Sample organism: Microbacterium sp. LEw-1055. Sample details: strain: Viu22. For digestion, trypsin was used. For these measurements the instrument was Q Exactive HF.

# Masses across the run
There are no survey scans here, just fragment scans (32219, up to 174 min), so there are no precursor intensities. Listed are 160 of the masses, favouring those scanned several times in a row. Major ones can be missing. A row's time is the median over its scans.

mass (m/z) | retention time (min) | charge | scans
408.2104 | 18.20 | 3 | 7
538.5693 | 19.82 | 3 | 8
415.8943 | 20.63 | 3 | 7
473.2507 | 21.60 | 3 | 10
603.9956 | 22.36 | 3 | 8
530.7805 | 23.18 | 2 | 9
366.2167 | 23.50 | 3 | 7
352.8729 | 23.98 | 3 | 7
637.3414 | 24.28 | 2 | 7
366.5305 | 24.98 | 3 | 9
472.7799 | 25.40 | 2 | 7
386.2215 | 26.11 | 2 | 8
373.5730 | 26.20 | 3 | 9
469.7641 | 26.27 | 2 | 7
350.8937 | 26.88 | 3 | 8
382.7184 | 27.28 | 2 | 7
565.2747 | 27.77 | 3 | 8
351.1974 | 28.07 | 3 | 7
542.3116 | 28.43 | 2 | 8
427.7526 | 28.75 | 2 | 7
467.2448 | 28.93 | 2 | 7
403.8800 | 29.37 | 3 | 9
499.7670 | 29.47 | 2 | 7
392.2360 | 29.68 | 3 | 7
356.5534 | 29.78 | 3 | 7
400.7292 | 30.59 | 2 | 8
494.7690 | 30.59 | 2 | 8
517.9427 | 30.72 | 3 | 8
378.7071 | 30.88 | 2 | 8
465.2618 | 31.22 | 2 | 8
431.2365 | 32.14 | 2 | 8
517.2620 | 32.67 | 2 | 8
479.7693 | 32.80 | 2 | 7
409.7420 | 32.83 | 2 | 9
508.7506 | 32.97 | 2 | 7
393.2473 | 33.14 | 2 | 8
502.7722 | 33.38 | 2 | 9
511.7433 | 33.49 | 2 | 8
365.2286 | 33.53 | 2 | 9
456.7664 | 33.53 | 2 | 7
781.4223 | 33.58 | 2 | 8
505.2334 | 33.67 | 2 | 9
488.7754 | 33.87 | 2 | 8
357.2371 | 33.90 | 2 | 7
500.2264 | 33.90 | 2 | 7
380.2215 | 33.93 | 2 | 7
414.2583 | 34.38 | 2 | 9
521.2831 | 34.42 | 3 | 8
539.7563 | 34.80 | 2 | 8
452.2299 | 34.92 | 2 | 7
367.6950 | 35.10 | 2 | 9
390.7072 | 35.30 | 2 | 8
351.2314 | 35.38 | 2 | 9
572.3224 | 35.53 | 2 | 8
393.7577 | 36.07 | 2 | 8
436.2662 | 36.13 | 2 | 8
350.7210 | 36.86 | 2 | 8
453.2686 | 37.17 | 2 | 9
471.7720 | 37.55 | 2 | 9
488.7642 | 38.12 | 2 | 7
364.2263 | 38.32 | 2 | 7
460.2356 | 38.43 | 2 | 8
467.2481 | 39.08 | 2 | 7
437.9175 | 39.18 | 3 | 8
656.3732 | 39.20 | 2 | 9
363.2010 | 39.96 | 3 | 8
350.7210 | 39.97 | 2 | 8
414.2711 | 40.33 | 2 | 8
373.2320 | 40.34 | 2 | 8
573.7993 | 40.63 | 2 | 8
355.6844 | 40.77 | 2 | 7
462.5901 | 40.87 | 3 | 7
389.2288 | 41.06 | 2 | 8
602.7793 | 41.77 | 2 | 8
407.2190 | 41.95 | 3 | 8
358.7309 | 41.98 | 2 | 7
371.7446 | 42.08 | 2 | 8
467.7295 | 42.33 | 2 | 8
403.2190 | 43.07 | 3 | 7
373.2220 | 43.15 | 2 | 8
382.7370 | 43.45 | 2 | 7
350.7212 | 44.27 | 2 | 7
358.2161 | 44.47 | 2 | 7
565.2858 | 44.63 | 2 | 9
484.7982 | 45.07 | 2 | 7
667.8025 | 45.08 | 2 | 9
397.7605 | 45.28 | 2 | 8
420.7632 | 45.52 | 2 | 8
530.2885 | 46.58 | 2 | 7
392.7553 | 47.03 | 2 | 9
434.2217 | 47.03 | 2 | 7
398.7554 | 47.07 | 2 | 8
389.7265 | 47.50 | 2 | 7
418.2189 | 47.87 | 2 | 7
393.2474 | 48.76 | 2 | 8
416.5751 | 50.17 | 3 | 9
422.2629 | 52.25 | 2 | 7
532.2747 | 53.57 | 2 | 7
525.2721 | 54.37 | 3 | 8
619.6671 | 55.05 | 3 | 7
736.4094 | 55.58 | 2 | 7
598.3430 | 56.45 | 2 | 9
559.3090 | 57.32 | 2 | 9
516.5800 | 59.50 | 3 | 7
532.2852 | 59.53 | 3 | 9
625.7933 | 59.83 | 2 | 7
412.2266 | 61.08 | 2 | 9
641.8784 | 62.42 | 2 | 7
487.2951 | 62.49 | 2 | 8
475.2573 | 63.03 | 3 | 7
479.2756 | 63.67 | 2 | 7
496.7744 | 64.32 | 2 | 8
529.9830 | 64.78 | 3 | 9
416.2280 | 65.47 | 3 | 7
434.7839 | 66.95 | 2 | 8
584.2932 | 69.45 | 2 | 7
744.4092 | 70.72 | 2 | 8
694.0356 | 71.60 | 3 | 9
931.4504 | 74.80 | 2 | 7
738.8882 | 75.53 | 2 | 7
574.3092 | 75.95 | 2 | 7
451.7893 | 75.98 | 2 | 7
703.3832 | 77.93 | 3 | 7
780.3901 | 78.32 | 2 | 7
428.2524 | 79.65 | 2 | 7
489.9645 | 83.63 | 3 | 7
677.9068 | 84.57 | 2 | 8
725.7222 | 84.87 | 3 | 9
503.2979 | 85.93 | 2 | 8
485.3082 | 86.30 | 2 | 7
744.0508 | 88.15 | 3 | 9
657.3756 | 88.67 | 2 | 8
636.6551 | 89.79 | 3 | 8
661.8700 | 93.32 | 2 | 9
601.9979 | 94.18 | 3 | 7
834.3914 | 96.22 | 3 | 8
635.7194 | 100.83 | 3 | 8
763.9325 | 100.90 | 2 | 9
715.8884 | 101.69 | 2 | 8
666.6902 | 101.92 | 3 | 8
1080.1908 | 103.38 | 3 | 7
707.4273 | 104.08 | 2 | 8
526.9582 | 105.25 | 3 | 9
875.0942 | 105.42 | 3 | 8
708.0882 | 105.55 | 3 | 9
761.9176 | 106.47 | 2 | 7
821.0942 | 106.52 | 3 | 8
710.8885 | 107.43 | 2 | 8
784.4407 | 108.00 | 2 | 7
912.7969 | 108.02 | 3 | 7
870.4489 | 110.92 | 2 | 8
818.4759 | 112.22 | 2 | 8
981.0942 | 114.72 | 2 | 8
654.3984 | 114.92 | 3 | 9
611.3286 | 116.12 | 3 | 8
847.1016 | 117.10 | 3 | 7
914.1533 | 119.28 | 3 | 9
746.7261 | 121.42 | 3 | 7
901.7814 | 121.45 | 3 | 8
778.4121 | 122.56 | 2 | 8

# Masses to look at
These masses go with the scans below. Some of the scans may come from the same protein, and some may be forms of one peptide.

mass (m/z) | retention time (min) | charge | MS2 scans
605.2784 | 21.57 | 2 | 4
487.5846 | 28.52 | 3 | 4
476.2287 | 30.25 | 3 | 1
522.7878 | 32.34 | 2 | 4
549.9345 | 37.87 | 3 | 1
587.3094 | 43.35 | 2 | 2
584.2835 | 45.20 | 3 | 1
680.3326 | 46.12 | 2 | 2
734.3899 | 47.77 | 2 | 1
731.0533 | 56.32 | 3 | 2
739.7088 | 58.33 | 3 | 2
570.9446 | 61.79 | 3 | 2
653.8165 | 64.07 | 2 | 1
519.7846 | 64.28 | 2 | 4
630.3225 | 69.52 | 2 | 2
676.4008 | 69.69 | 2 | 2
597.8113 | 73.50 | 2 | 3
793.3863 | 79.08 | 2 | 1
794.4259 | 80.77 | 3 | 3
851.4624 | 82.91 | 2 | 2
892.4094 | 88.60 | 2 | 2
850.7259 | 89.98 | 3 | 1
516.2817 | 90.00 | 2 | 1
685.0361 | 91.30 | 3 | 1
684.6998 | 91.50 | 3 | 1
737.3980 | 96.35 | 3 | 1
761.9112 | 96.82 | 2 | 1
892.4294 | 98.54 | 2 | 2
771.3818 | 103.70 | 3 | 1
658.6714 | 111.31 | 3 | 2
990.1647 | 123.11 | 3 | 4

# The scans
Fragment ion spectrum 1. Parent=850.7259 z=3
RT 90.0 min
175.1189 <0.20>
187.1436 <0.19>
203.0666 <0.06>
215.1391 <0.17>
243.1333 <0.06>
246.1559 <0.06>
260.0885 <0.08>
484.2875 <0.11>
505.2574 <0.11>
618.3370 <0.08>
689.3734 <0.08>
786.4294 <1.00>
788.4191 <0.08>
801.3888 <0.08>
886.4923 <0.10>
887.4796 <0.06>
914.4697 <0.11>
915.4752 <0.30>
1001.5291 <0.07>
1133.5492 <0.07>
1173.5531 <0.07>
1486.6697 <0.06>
Leading candidate: VRLDMEGLSGDEDSMEPALQMAR
Confidence in the match: firm, 99%
Close rivals: none in contention
Marked peaks:
175.1189: y1
203.0666: int. DS
246.1559: y2
260.0885: int. SGD
484.2875: b4
505.2574: y4
618.3370: y5
689.3734: y6
786.4294: y7
801.3888: b7
914.4697: b8
915.4752: y8
1133.5492: y10
1173.5531: b11
1486.6697: b14-H2O

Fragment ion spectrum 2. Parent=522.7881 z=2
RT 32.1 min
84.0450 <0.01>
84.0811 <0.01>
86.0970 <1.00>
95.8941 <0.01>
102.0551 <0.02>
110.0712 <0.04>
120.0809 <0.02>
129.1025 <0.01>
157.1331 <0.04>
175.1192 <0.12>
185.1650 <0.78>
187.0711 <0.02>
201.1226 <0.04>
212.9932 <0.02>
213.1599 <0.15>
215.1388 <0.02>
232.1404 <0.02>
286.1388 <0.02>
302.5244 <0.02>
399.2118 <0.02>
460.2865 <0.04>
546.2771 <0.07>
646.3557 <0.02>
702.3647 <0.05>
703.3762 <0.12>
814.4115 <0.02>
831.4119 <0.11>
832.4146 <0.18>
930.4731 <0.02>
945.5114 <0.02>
Leading candidate: VIEGGETLAR
Confidence in the match: firm, 99%
Close rivals: none in contention
Marked peaks:
84.0450: imm E-H2O
86.0970: imm L/I
102.0551: imm E
175.1192: y1
185.1650: a2
187.0711: int. EG
213.1599: b2
215.1388: int. TL
460.2865: y4
646.3557: y6
703.3762: y7
814.4115: y8-H2O
832.4146: y8
945.5114: y9

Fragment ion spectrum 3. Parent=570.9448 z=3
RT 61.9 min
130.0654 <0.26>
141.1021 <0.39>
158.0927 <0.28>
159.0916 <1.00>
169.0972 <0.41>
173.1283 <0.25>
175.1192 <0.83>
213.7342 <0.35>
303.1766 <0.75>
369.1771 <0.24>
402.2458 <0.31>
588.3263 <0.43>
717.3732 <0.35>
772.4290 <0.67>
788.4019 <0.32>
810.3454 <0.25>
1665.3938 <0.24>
Leading candidate: ATEHAGENLAEWVGAR
Confidence in the match: good, 90%
Close rivals: none in contention
From: 23S rRNA methyltransferase (NS220_18425, A0A147ENR3, Microbacterium testaceum)
Marked peaks:
158.0927: y1-NH3
159.0916: imm W
175.1192: y1
303.1766: y3
402.2458: y4
588.3263: y5
717.3732: y6
788.4019: y7
810.3454: b8

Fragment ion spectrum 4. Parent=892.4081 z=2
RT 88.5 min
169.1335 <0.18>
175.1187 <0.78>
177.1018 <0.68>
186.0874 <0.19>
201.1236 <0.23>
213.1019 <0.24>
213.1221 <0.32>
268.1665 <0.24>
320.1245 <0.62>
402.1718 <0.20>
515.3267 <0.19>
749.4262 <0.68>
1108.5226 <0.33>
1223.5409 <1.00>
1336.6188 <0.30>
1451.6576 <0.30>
Leading candidate: GAGFDIDDEDYAQIVR
Confidence in the match: firm, 99%
Close rivals: none in contention
Marked peaks:
175.1187: y1
186.0874: b3
320.1245: int. GFD
515.3267: y4
749.4262: y6
1108.5226: y9
1223.5409: y10
1336.6188: y11
1451.6576: y12

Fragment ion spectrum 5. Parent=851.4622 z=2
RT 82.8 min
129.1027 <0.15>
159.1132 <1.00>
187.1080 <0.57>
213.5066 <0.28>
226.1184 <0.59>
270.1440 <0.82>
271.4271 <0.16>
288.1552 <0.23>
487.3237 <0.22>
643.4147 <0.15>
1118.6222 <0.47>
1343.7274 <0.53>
Leading candidate: SVTAPQGFEAAGVVAGLK
Confidence in the match: good, 90%
Close rivals: none in contention
Marked peaks:
129.1027: y1-H2O
159.1132: a2
187.1080: b2
226.1184: int. PQ
270.1440: b3-H2O
288.1552: b3
487.3237: y5
643.4147: y7
1118.6222: y12
1343.7274: y14

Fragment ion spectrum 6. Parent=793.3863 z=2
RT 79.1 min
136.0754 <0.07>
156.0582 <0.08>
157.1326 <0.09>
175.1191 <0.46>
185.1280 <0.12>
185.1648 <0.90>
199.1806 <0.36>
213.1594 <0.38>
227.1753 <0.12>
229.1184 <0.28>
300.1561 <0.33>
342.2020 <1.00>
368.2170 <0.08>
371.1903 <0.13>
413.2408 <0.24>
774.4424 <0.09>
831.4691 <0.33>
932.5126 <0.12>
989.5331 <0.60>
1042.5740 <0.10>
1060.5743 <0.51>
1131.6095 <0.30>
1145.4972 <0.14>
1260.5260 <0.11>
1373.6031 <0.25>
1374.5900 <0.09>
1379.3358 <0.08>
Leading candidate: IVLDTNNYYWER
Confidence in the match: good, 90%
Close rivals: none in contention
Marked peaks:
136.0754: imm Y
175.1191: y1
185.1648: a2
213.1594: b2
1145.4972: y8
1260.5260: y9
1373.6031: y10
Probably co-isolated: ILDLAAGTGASSVALAR, 2+, precursor 793.45. Ions: b2 227.1753, b3 342.2020, y8 774.4424, y9 831.4691, y10 932.5126, y11 989.5331, y12 1060.5743, y13 1131.6095

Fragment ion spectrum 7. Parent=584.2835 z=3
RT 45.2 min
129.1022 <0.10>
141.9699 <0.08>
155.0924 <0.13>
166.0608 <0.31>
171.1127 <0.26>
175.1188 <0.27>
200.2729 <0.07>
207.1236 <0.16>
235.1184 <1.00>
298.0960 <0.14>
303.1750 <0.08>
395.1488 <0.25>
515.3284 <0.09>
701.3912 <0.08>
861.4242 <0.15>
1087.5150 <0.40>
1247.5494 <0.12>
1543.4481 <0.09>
Leading candidate: IGVPHC[+57.0215]PEC[+57.0215]GEVIQR
Confidence in the match: firm, 99%
Close rivals: none in contention
Marked peaks:
171.1127: b2
175.1188: y1
303.1750: y2
395.1488: int. PHC[+57.0215]
515.3284: y4
701.3912: y6
861.4242: y7
1087.5150: y9
1247.5494: y10

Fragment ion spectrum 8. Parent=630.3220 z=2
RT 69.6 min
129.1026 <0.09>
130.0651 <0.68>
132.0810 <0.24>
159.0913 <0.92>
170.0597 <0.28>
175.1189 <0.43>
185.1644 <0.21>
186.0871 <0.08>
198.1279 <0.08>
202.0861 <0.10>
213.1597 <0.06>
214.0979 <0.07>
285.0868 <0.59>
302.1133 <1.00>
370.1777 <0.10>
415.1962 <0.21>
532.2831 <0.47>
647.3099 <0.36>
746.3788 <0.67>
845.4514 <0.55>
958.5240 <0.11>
Leading candidate: WDIVVDTAGQR
Confidence in the match: firm, 99%
Close rivals: none in contention
Marked peaks:
159.0913: imm W
175.1189: y1
185.1644: int. IV-CO
186.0871: int. GQ
213.1597: int. IV
302.1133: b2
415.1962: b3
532.2831: y5
647.3099: y6
746.3788: y7
845.4514: y8
958.5240: y9

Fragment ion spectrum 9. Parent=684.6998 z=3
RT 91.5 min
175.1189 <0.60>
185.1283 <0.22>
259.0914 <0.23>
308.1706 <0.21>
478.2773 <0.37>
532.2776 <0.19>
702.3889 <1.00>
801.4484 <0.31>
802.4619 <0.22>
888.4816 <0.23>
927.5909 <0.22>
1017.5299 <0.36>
Leading candidate: AVHVAPAIEEYAVGLANATR
Confidence in the match: good, 90%
Close rivals: none in contention
Marked peaks:
175.1189: y1
185.1283: int. AI
259.0914: int. EE
308.1706: b3
478.2773: b5
532.2776: y5
702.3889: y7
801.4484: y8
888.4816: b9
1017.5299: b10

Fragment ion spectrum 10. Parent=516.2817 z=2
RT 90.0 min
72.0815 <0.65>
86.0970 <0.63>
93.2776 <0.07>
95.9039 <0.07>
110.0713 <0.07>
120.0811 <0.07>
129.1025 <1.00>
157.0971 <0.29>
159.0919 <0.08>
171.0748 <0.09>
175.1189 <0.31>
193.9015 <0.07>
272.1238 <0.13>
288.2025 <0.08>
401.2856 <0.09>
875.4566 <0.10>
Leading candidate: GVDMLDIIR
Confidence in the match: firm, 99%
Close rivals: none in contention
Marked peaks:
72.0815: imm V
86.0970: imm L/I
129.1025: a2
157.0971: b2
175.1189: y1
272.1238: b3
288.2025: y2
401.2856: y3
875.4566: y7

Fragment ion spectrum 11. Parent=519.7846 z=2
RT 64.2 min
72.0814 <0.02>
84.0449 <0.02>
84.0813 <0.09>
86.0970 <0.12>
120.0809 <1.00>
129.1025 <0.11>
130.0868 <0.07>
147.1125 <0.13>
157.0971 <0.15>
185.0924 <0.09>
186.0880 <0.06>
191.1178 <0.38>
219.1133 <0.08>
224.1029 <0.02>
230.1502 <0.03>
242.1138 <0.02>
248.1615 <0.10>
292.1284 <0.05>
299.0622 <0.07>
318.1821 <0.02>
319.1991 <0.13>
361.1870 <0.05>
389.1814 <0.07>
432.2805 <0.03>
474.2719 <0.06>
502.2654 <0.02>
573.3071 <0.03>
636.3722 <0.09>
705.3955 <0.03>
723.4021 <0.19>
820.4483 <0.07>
Leading candidate: FAPSGFLATK
Confidence in the match: firm, 99%
Close rivals: none in contention
Marked peaks:
84.0813: imm K-NH3
86.0970: imm L/I
120.0809: imm F
129.1025: y1-H2O
130.0868: y1-NH3
147.1125: y1
157.0971: int. PS-CO
185.0924: int. PS
191.1178: a2
219.1133: b2
224.1029: int. PSG-H2O
230.1502: y2-H2O
242.1138: int. PSG
248.1615: y2
292.1284: int. SGF
318.1821: int. GFL
319.1991: y3
389.1814: int. PSGF
432.2805: y4
502.2654: int. PSGFL
573.3071: int. PSGFLA
636.3722: y6
705.3955: y7-H2O
723.4021: y7
820.4483: y8

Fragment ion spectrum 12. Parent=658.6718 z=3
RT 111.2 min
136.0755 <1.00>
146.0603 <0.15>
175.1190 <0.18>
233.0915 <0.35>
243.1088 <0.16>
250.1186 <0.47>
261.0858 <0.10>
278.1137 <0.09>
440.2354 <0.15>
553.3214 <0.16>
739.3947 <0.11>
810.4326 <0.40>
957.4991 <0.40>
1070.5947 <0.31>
Leading candidate: NYDGVGGQLLFAWLHQR
Confidence in the match: firm, 99%
Close rivals: none in contention
Marked peaks:
136.0755: imm Y
175.1190: y1
243.1088: int. GGQ
250.1186: a2
261.0858: b2-NH3
278.1137: b2
440.2354: y3
553.3214: y4
739.3947: y5
810.4326: y6
957.4991: y7
1070.5947: y8

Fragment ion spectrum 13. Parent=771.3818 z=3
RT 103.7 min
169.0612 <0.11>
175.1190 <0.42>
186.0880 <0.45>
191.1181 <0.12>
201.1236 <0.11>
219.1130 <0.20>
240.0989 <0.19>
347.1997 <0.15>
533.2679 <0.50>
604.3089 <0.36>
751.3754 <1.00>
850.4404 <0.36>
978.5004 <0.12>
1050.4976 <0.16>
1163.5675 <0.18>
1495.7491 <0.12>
Leading candidate: FAFNAVDDGLVGQQVFAGEATR
Confidence in the match: good, 90%
Close rivals: none in contention
From: 1,4-dihydroxy-2-naphthoyl-CoA synthase (menB, A0A147F9U0, Microbacterium testaceum)
Marked peaks:
175.1190: y1
186.0880: int. NA
191.1181: a2
219.1130: b2
347.1997: y3
533.2679: y5
604.3089: y6
751.3754: y7
850.4404: y8
978.5004: y9
1050.4976: b10
1163.5675: y11

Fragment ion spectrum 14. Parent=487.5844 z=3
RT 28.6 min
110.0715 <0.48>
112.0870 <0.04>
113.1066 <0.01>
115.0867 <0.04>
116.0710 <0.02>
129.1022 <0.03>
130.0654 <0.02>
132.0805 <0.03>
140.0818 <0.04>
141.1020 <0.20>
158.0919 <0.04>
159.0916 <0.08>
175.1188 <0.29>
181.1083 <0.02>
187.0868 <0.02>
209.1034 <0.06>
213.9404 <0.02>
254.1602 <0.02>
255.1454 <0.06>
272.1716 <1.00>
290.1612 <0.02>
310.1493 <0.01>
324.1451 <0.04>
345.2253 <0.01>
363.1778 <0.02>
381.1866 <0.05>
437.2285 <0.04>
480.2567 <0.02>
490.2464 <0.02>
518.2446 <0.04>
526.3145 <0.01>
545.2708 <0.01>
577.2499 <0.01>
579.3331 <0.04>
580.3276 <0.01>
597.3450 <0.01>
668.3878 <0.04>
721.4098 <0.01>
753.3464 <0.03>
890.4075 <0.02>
Leading candidate: LWHAATHVGTDPR
Confidence in the match: good, 90%
Close rivals: none in contention
Marked peaks:
110.0715: imm H
112.0870: imm R-NH3
158.0919: y1-NH3
159.0916: imm W
175.1188: y1
181.1083: int. HA-CO
209.1034: int. HA
254.1602: y2-H2O
255.1454: y2-NH3
272.1716: y2
310.1493: int. ATH
324.1451: int. WH
381.1866: int. HAAT
437.2285: b3
545.2708: y5

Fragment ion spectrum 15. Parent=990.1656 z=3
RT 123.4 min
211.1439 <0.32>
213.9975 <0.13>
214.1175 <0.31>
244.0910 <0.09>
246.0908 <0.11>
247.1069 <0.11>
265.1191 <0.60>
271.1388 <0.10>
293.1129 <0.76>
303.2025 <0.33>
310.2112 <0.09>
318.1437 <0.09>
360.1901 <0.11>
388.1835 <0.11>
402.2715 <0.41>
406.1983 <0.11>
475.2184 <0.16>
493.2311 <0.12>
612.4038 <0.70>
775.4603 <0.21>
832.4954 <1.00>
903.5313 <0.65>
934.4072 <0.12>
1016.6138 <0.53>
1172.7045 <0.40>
Leading candidate: EYISPTDQGFQDAMNVGVLAGYPIVGVK
Confidence in the match: good, 90%
Close rivals: none in contention
Marked peaks:
211.1439: int. PI
214.1175: int. NV
244.0910: int. DQ
246.0908: int. MN
265.1191: a2
271.1388: int. NVG
293.1129: b2
303.2025: y3
310.2112: int. PIV
318.1437: int. GYP
388.1835: b3-H2O
402.2715: y4
406.1983: b3
475.2184: b4-H2O
493.2311: b4
612.4038: y6
832.4954: y8
903.5313: y9
934.4072: b8
1016.6138: y10
1172.7045: y12

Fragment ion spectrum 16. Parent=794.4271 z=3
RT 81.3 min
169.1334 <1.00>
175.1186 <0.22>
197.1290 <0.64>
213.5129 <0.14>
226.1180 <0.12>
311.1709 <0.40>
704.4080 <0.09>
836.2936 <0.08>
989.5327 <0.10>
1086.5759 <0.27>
Leading candidate: PVNPQLVDREFPPTSPYLVGR
Confidence in the match: good, 90%
Close rivals: none in contention
Marked peaks:
169.1334: a2
175.1186: y1
197.1290: b2
226.1180: int. PQ
311.1709: b3
704.4080: y6
989.5327: y9
1086.5759: y10

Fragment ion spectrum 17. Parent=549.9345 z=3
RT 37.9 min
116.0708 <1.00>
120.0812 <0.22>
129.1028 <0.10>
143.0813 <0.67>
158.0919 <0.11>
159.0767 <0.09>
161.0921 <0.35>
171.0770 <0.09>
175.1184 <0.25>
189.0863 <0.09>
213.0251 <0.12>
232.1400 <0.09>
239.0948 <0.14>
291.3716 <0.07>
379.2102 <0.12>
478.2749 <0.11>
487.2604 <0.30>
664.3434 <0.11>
Leading candidate: STGDSHREIGEVFGR at M+1
Confidence in the match: good, 90%
Close rivals: none in contention
Marked peaks:
120.0812: imm F
158.0919: y1-NH3
161.0921: a2
171.0770: b2-H2O
175.1184: y1
189.0863: b2
232.1400: y2
379.2102: y3
478.2749: y4
664.3434: y6

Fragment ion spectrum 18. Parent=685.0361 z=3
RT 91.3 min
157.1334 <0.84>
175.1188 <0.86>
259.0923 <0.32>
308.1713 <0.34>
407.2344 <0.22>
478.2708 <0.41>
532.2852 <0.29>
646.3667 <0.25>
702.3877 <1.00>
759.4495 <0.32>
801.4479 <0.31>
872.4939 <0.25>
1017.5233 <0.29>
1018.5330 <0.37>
Leading candidate: AVHVAPAIEEYAVGLANATR at M+1
Confidence in the match: firm, 99%
Close rivals: none in contention
Marked peaks:
175.1188: y1
259.0923: int. EE
308.1713: b3
407.2344: b4
478.2708: b5
532.2852: y5
646.3667: b7
702.3877: y7
759.4495: b8
801.4479: y8
872.4939: y9
1018.5330: y10-NH3

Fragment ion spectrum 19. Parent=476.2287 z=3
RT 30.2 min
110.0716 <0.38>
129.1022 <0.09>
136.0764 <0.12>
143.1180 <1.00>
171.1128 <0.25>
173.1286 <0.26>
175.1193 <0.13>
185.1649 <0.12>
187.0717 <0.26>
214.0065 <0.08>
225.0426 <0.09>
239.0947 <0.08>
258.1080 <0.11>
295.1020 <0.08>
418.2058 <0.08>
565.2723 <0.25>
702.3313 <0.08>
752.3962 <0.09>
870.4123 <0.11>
Leading candidate: AVADAEPAHFEGGR
Confidence in the match: good, 90%
Close rivals: none in contention
Marked peaks:
110.0716: imm H
143.1180: a2
171.1128: b2
175.1193: y1
187.0717: int. AD
258.1080: int. ADA
418.2058: y4
565.2723: y5
702.3313: y6
870.4123: y8

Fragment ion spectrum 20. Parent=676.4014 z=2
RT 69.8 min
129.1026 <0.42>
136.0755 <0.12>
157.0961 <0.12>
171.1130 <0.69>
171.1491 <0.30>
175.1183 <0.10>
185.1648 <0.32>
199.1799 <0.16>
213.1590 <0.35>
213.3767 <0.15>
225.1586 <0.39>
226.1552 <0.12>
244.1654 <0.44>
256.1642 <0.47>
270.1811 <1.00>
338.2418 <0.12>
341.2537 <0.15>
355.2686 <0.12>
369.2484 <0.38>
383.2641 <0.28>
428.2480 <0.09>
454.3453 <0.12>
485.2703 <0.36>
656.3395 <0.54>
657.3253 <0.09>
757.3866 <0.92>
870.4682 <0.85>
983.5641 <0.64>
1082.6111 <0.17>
Leading candidate: IGVVLLTGNGPSPK
Confidence in the match: firm, 99%
Close rivals: none in contention
From: 1,4-dihydroxy-2-naphthoyl-CoA synthase (menB, A0A147F9U0, Microbacterium testaceum)
Marked peaks:
129.1026: y1-H2O
157.0961: int. GV
171.1130: b2
185.1648: int. VL-CO
213.1590: int. VL
226.1552: y2-H2O
244.1654: y2
256.1642: int. GVV
270.1811: b3
341.2537: a4
369.2484: b4
428.2480: y4
485.2703: y5
656.3395: y7
757.3866: y8
870.4682: y9
983.5641: y10
1082.6111: y11

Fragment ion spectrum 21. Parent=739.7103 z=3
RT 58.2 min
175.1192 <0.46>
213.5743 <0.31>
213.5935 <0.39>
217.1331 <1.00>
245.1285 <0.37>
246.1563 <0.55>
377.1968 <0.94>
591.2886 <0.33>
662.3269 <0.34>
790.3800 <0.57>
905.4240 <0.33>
Leading candidate: AVPFIGRGDKEAADGAAVDAMR
Confidence in the match: good, 90%
Close rivals: none in contention
From: Fructose-1,6-bisphosphatase (MTE01_21440, A0A4Y3QML8, Microbacterium testaceum)
Marked peaks:
175.1192: y1
217.1331: int. PF-CO
245.1285: int. PF
377.1968: y3
591.2886: y5
662.3269: y6
790.3800: y8
905.4240: y9

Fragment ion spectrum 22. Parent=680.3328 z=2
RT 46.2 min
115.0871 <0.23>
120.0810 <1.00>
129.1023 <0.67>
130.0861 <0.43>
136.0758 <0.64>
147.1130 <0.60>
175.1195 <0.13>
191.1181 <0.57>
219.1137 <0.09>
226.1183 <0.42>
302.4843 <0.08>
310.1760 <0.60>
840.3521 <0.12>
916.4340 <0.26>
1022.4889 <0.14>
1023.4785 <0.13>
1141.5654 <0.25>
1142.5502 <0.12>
Leading candidate: FAPQSASEPIYK with a sodium ion in place of a proton (+21.982 Da); the site is not settled
Confidence in the match: tentative, 40%
Close rivals: none in contention
Marked peaks:
120.0810: imm F
129.1023: y1-H2O
130.0861: y1-NH3
136.0758: imm Y
147.1130: y1
191.1181: a2
219.1137: b2
226.1183: int. PQ
310.1760: y2
840.3521: b8
916.4340: y8
1141.5654: y10

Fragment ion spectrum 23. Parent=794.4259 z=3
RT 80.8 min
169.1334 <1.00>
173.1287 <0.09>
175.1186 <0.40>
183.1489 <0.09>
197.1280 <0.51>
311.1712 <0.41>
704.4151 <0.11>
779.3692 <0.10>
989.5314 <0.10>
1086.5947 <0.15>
The same precursor as scan 16. Recurring here: that scan's b2, b3, y1, y6, y9 and y10.
Leading candidate: PVNPQLVDREFPPTSPYLVGR
Confidence in the match: good, 90%
Close rivals: none in contention
Marked peaks:
169.1334: a2
175.1186: y1
197.1280: b2
311.1712: b3
704.4151: y6
989.5314: y9
1086.5947: y10

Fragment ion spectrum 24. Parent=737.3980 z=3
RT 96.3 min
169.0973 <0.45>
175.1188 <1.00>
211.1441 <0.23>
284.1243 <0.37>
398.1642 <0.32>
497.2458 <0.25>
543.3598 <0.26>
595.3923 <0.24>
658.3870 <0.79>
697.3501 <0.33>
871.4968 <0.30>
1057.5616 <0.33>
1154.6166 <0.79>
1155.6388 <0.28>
Leading candidate: VTQGDLTIEVPADNVDLVGVR
Confidence in the match: good, 90%
Close rivals: none in contention
Marked peaks:
169.0973: int. PA
175.1188: y1
284.1243: int. PAD
398.1642: int. PADN
543.3598: y5
658.3870: y6
697.3501: b7-H2O
871.4968: y8
1057.5616: y10
1154.6166: y11

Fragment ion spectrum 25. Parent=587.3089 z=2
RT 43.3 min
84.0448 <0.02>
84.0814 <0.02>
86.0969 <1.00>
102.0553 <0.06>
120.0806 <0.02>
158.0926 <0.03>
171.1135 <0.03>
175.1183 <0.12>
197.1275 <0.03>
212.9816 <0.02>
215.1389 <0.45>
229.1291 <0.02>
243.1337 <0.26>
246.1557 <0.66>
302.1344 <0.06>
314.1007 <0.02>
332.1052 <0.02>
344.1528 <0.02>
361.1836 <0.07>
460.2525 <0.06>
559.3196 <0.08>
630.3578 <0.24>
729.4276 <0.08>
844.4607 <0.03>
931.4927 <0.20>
Leading candidate: IESDVAVVDAR
Confidence in the match: firm, 98%
Close rivals: none in contention
From: Uncharacterized protein (MTE01_15190, A0A4Y3QJX8, Microbacterium testaceum)
Marked peaks:
84.0448: imm E-H2O
86.0969: imm L/I
102.0553: imm E
158.0926: y1-NH3
171.1135: int. VA
175.1183: y1
215.1389: a2
229.1291: y2-NH3
243.1337: b2
246.1557: y2
302.1344: int. SDV
344.1528: y3-NH3
361.1836: y3
460.2525: y4
559.3196: y5
630.3578: y6
729.4276: y7
844.4607: y8
931.4927: y9

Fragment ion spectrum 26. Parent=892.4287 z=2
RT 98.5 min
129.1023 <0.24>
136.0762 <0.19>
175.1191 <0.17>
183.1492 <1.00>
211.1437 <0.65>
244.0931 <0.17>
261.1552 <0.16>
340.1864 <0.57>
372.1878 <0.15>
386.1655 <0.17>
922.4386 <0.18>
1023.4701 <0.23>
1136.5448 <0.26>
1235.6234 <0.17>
Leading candidate: AAQDYVLTLEEMSGTR
Confidence in the match: good, 90%
Close rivals: none in contention
Marked peaks:
136.0762: imm Y
175.1191: y1
386.1655: b4
922.4386: y8
1023.4701: y9
1136.5448: y10
1235.6234: y11

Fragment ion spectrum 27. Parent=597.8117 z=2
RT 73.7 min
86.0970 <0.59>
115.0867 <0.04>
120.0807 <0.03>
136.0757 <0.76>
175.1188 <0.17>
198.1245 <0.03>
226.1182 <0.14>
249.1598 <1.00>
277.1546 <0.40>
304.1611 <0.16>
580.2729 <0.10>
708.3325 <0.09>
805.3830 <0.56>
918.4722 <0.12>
Leading candidate: YILPQFEER
Confidence in the match: firm, 99%
Close rivals: none in contention
Marked peaks:
86.0970: imm L/I
120.0807: imm F
136.0757: imm Y
175.1188: y1
198.1245: int. PQ-CO
226.1182: int. PQ
249.1598: a2
277.1546: b2
304.1611: y2
580.2729: y4
708.3325: y5
805.3830: y6
918.4722: y7

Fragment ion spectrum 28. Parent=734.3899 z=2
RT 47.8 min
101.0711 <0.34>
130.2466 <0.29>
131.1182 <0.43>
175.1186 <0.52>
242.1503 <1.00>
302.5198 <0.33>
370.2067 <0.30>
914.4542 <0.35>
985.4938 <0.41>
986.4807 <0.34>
Leading candidate: LQQLATEHLMGAR
Confidence in the match: good, 90%
Close rivals: none in contention
Marked peaks:
101.0711: imm Q
175.1186: y1
242.1503: b2
370.2067: b3
914.4542: y8
985.4938: y9

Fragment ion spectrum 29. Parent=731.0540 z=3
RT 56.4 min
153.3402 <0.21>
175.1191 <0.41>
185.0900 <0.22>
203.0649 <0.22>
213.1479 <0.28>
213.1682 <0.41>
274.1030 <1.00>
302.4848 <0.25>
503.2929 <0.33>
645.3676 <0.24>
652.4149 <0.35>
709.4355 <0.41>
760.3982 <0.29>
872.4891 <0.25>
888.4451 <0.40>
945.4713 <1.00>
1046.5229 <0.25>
Leading candidate: TRPVVVGYTATTGGADAAALGSR
Confidence in the match: good, 90%
Close rivals: none in contention
Marked peaks:
175.1191: y1
503.2929: y5
645.3676: y7
652.4149: b6
709.4355: b7
760.3982: y8
888.4451: y10
945.4713: y11
1046.5229: y12

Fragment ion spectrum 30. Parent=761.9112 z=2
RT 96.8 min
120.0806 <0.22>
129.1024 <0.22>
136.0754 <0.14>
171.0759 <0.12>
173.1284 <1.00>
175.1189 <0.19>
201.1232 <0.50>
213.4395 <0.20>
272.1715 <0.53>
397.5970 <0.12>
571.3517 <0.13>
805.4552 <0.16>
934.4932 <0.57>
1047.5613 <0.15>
Leading candidate: SLTSSIESFSVIPR
Confidence in the match: good, 90%
Close rivals: none in contention
Marked peaks:
120.0806: imm F
173.1284: a2
175.1189: y1
201.1232: b2
272.1715: y2
571.3517: y5
805.4552: y7
934.4932: y8

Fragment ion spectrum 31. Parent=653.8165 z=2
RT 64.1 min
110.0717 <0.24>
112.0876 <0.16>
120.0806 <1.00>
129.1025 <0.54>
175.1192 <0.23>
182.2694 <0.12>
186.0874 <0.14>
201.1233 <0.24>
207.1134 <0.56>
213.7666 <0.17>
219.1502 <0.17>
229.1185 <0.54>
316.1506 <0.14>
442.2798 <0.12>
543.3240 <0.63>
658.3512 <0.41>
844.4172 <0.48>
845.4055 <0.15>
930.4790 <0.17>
Leading candidate: IDSFGEDTPLGR
Confidence in the match: firm, 99%
Close rivals: none in contention
Marked peaks:
112.0876: imm R-NH3
120.0806: imm F
175.1192: y1
201.1233: a2
229.1185: b2
316.1506: b3
442.2798: y4
543.3240: y5
658.3512: y6
844.4172: y8

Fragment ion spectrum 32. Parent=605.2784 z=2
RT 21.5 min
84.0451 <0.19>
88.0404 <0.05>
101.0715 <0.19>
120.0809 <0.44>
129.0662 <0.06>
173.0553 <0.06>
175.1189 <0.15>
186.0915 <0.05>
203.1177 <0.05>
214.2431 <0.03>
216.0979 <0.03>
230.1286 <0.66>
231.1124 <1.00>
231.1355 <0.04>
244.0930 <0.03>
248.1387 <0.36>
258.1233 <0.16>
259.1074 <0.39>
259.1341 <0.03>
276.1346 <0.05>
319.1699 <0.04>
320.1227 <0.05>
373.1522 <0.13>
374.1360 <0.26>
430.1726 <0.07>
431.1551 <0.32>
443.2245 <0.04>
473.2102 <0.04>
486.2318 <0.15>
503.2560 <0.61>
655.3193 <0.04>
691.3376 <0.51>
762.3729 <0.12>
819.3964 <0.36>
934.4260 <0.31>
Leading candidate: QFDGASTPSGSR
Confidence in the match: firm, 99%
Close rivals: none in contention
Marked peaks:
84.0451: imm Q-NH3
88.0404: imm D
101.0715: a1
120.0809: imm F
129.0662: int. GA
173.0553: int. DG
175.1189: y1
216.0979: int. GAS
244.0930: int. DGA
248.1387: a2
258.1233: b2-H2O
259.1074: b2-NH3
276.1346: b2
319.1699: y3
320.1227: int. FDG
373.1522: b3-H2O
374.1360: b3-NH3
430.1726: b4-H2O
431.1551: b4-NH3
486.2318: y5-NH3
503.2560: y5
691.3376: y7
762.3729: y8
819.3964: y9
934.4260: y10

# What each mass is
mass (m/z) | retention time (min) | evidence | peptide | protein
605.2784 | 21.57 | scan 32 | QFDGASTPSGSR | -
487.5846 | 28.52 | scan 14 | LWHAATHVGTDPR | -
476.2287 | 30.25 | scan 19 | AVADAEPAHFEGGR | -
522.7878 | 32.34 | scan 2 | VIEGGETLAR | -
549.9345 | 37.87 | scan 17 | STGDSHREIGEVFGR at M+1 | -
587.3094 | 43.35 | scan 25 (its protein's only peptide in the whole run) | IESDVAVVDAR | Uncharacterized protein (A0A4Y3QJX8) (rests on one peptide)
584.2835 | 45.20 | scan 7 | IGVPHC[+57.0215]PEC[+57.0215]GEVIQR | -
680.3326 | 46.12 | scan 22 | FAPQSASEPIYK + a sodium ion in place of a proton (+21.982 Da) (site open) (only a guess) | -
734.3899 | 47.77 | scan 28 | LQQLATEHLMGAR | -
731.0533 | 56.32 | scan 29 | TRPVVVGYTATTGGADAAALGSR | -
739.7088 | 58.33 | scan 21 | AVPFIGRGDKEAADGAAVDAMR | Fructose-1,6-bisphosphatase (A0A4Y3QML8)
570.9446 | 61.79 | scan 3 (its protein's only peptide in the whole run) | ATEHAGENLAEWVGAR | 23S rRNA methyltransferase (A0A147ENR3) (rests on one peptide)
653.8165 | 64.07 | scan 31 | IDSFGEDTPLGR | -
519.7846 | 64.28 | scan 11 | FAPSGFLATK | -
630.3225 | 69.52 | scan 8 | WDIVVDTAGQR | -
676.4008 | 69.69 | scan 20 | IGVVLLTGNGPSPK | menB
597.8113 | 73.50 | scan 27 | YILPQFEER | -
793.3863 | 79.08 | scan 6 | IVLDTNNYYWER | -
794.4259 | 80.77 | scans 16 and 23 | PVNPQLVDREFPPTSPYLVGR | -
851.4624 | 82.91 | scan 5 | SVTAPQGFEAAGVVAGLK | -
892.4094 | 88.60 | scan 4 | GAGFDIDDEDYAQIVR | -
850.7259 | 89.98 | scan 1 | VRLDMEGLSGDEDSMEPALQMAR | -
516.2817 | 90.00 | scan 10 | GVDMLDIIR | -
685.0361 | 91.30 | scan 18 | AVHVAPAIEEYAVGLANATR at M+1 | -
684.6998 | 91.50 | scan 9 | AVHVAPAIEEYAVGLANATR | -
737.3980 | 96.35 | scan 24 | VTQGDLTIEVPADNVDLVGVR | -
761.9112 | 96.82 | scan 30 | SLTSSIESFSVIPR | -
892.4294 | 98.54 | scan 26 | AAQDYVLTLEEMSGTR | -
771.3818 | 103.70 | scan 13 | FAFNAVDDGLVGQQVFAGEATR | menB
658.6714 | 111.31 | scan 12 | NYDGVGGQLLFAWLHQR | -
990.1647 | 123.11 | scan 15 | EYISPTDQGFQDAMNVGVLAGYPIVGVK | -

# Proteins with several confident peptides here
- Scans 13 and 20: 2 peptides of 1,4-dihydroxy-2-naphthoyl-CoA synthase (menB, A0A147F9U0, Microbacterium testaceum). These scans cover residues 69-82 and 249-270 of its 300 residues.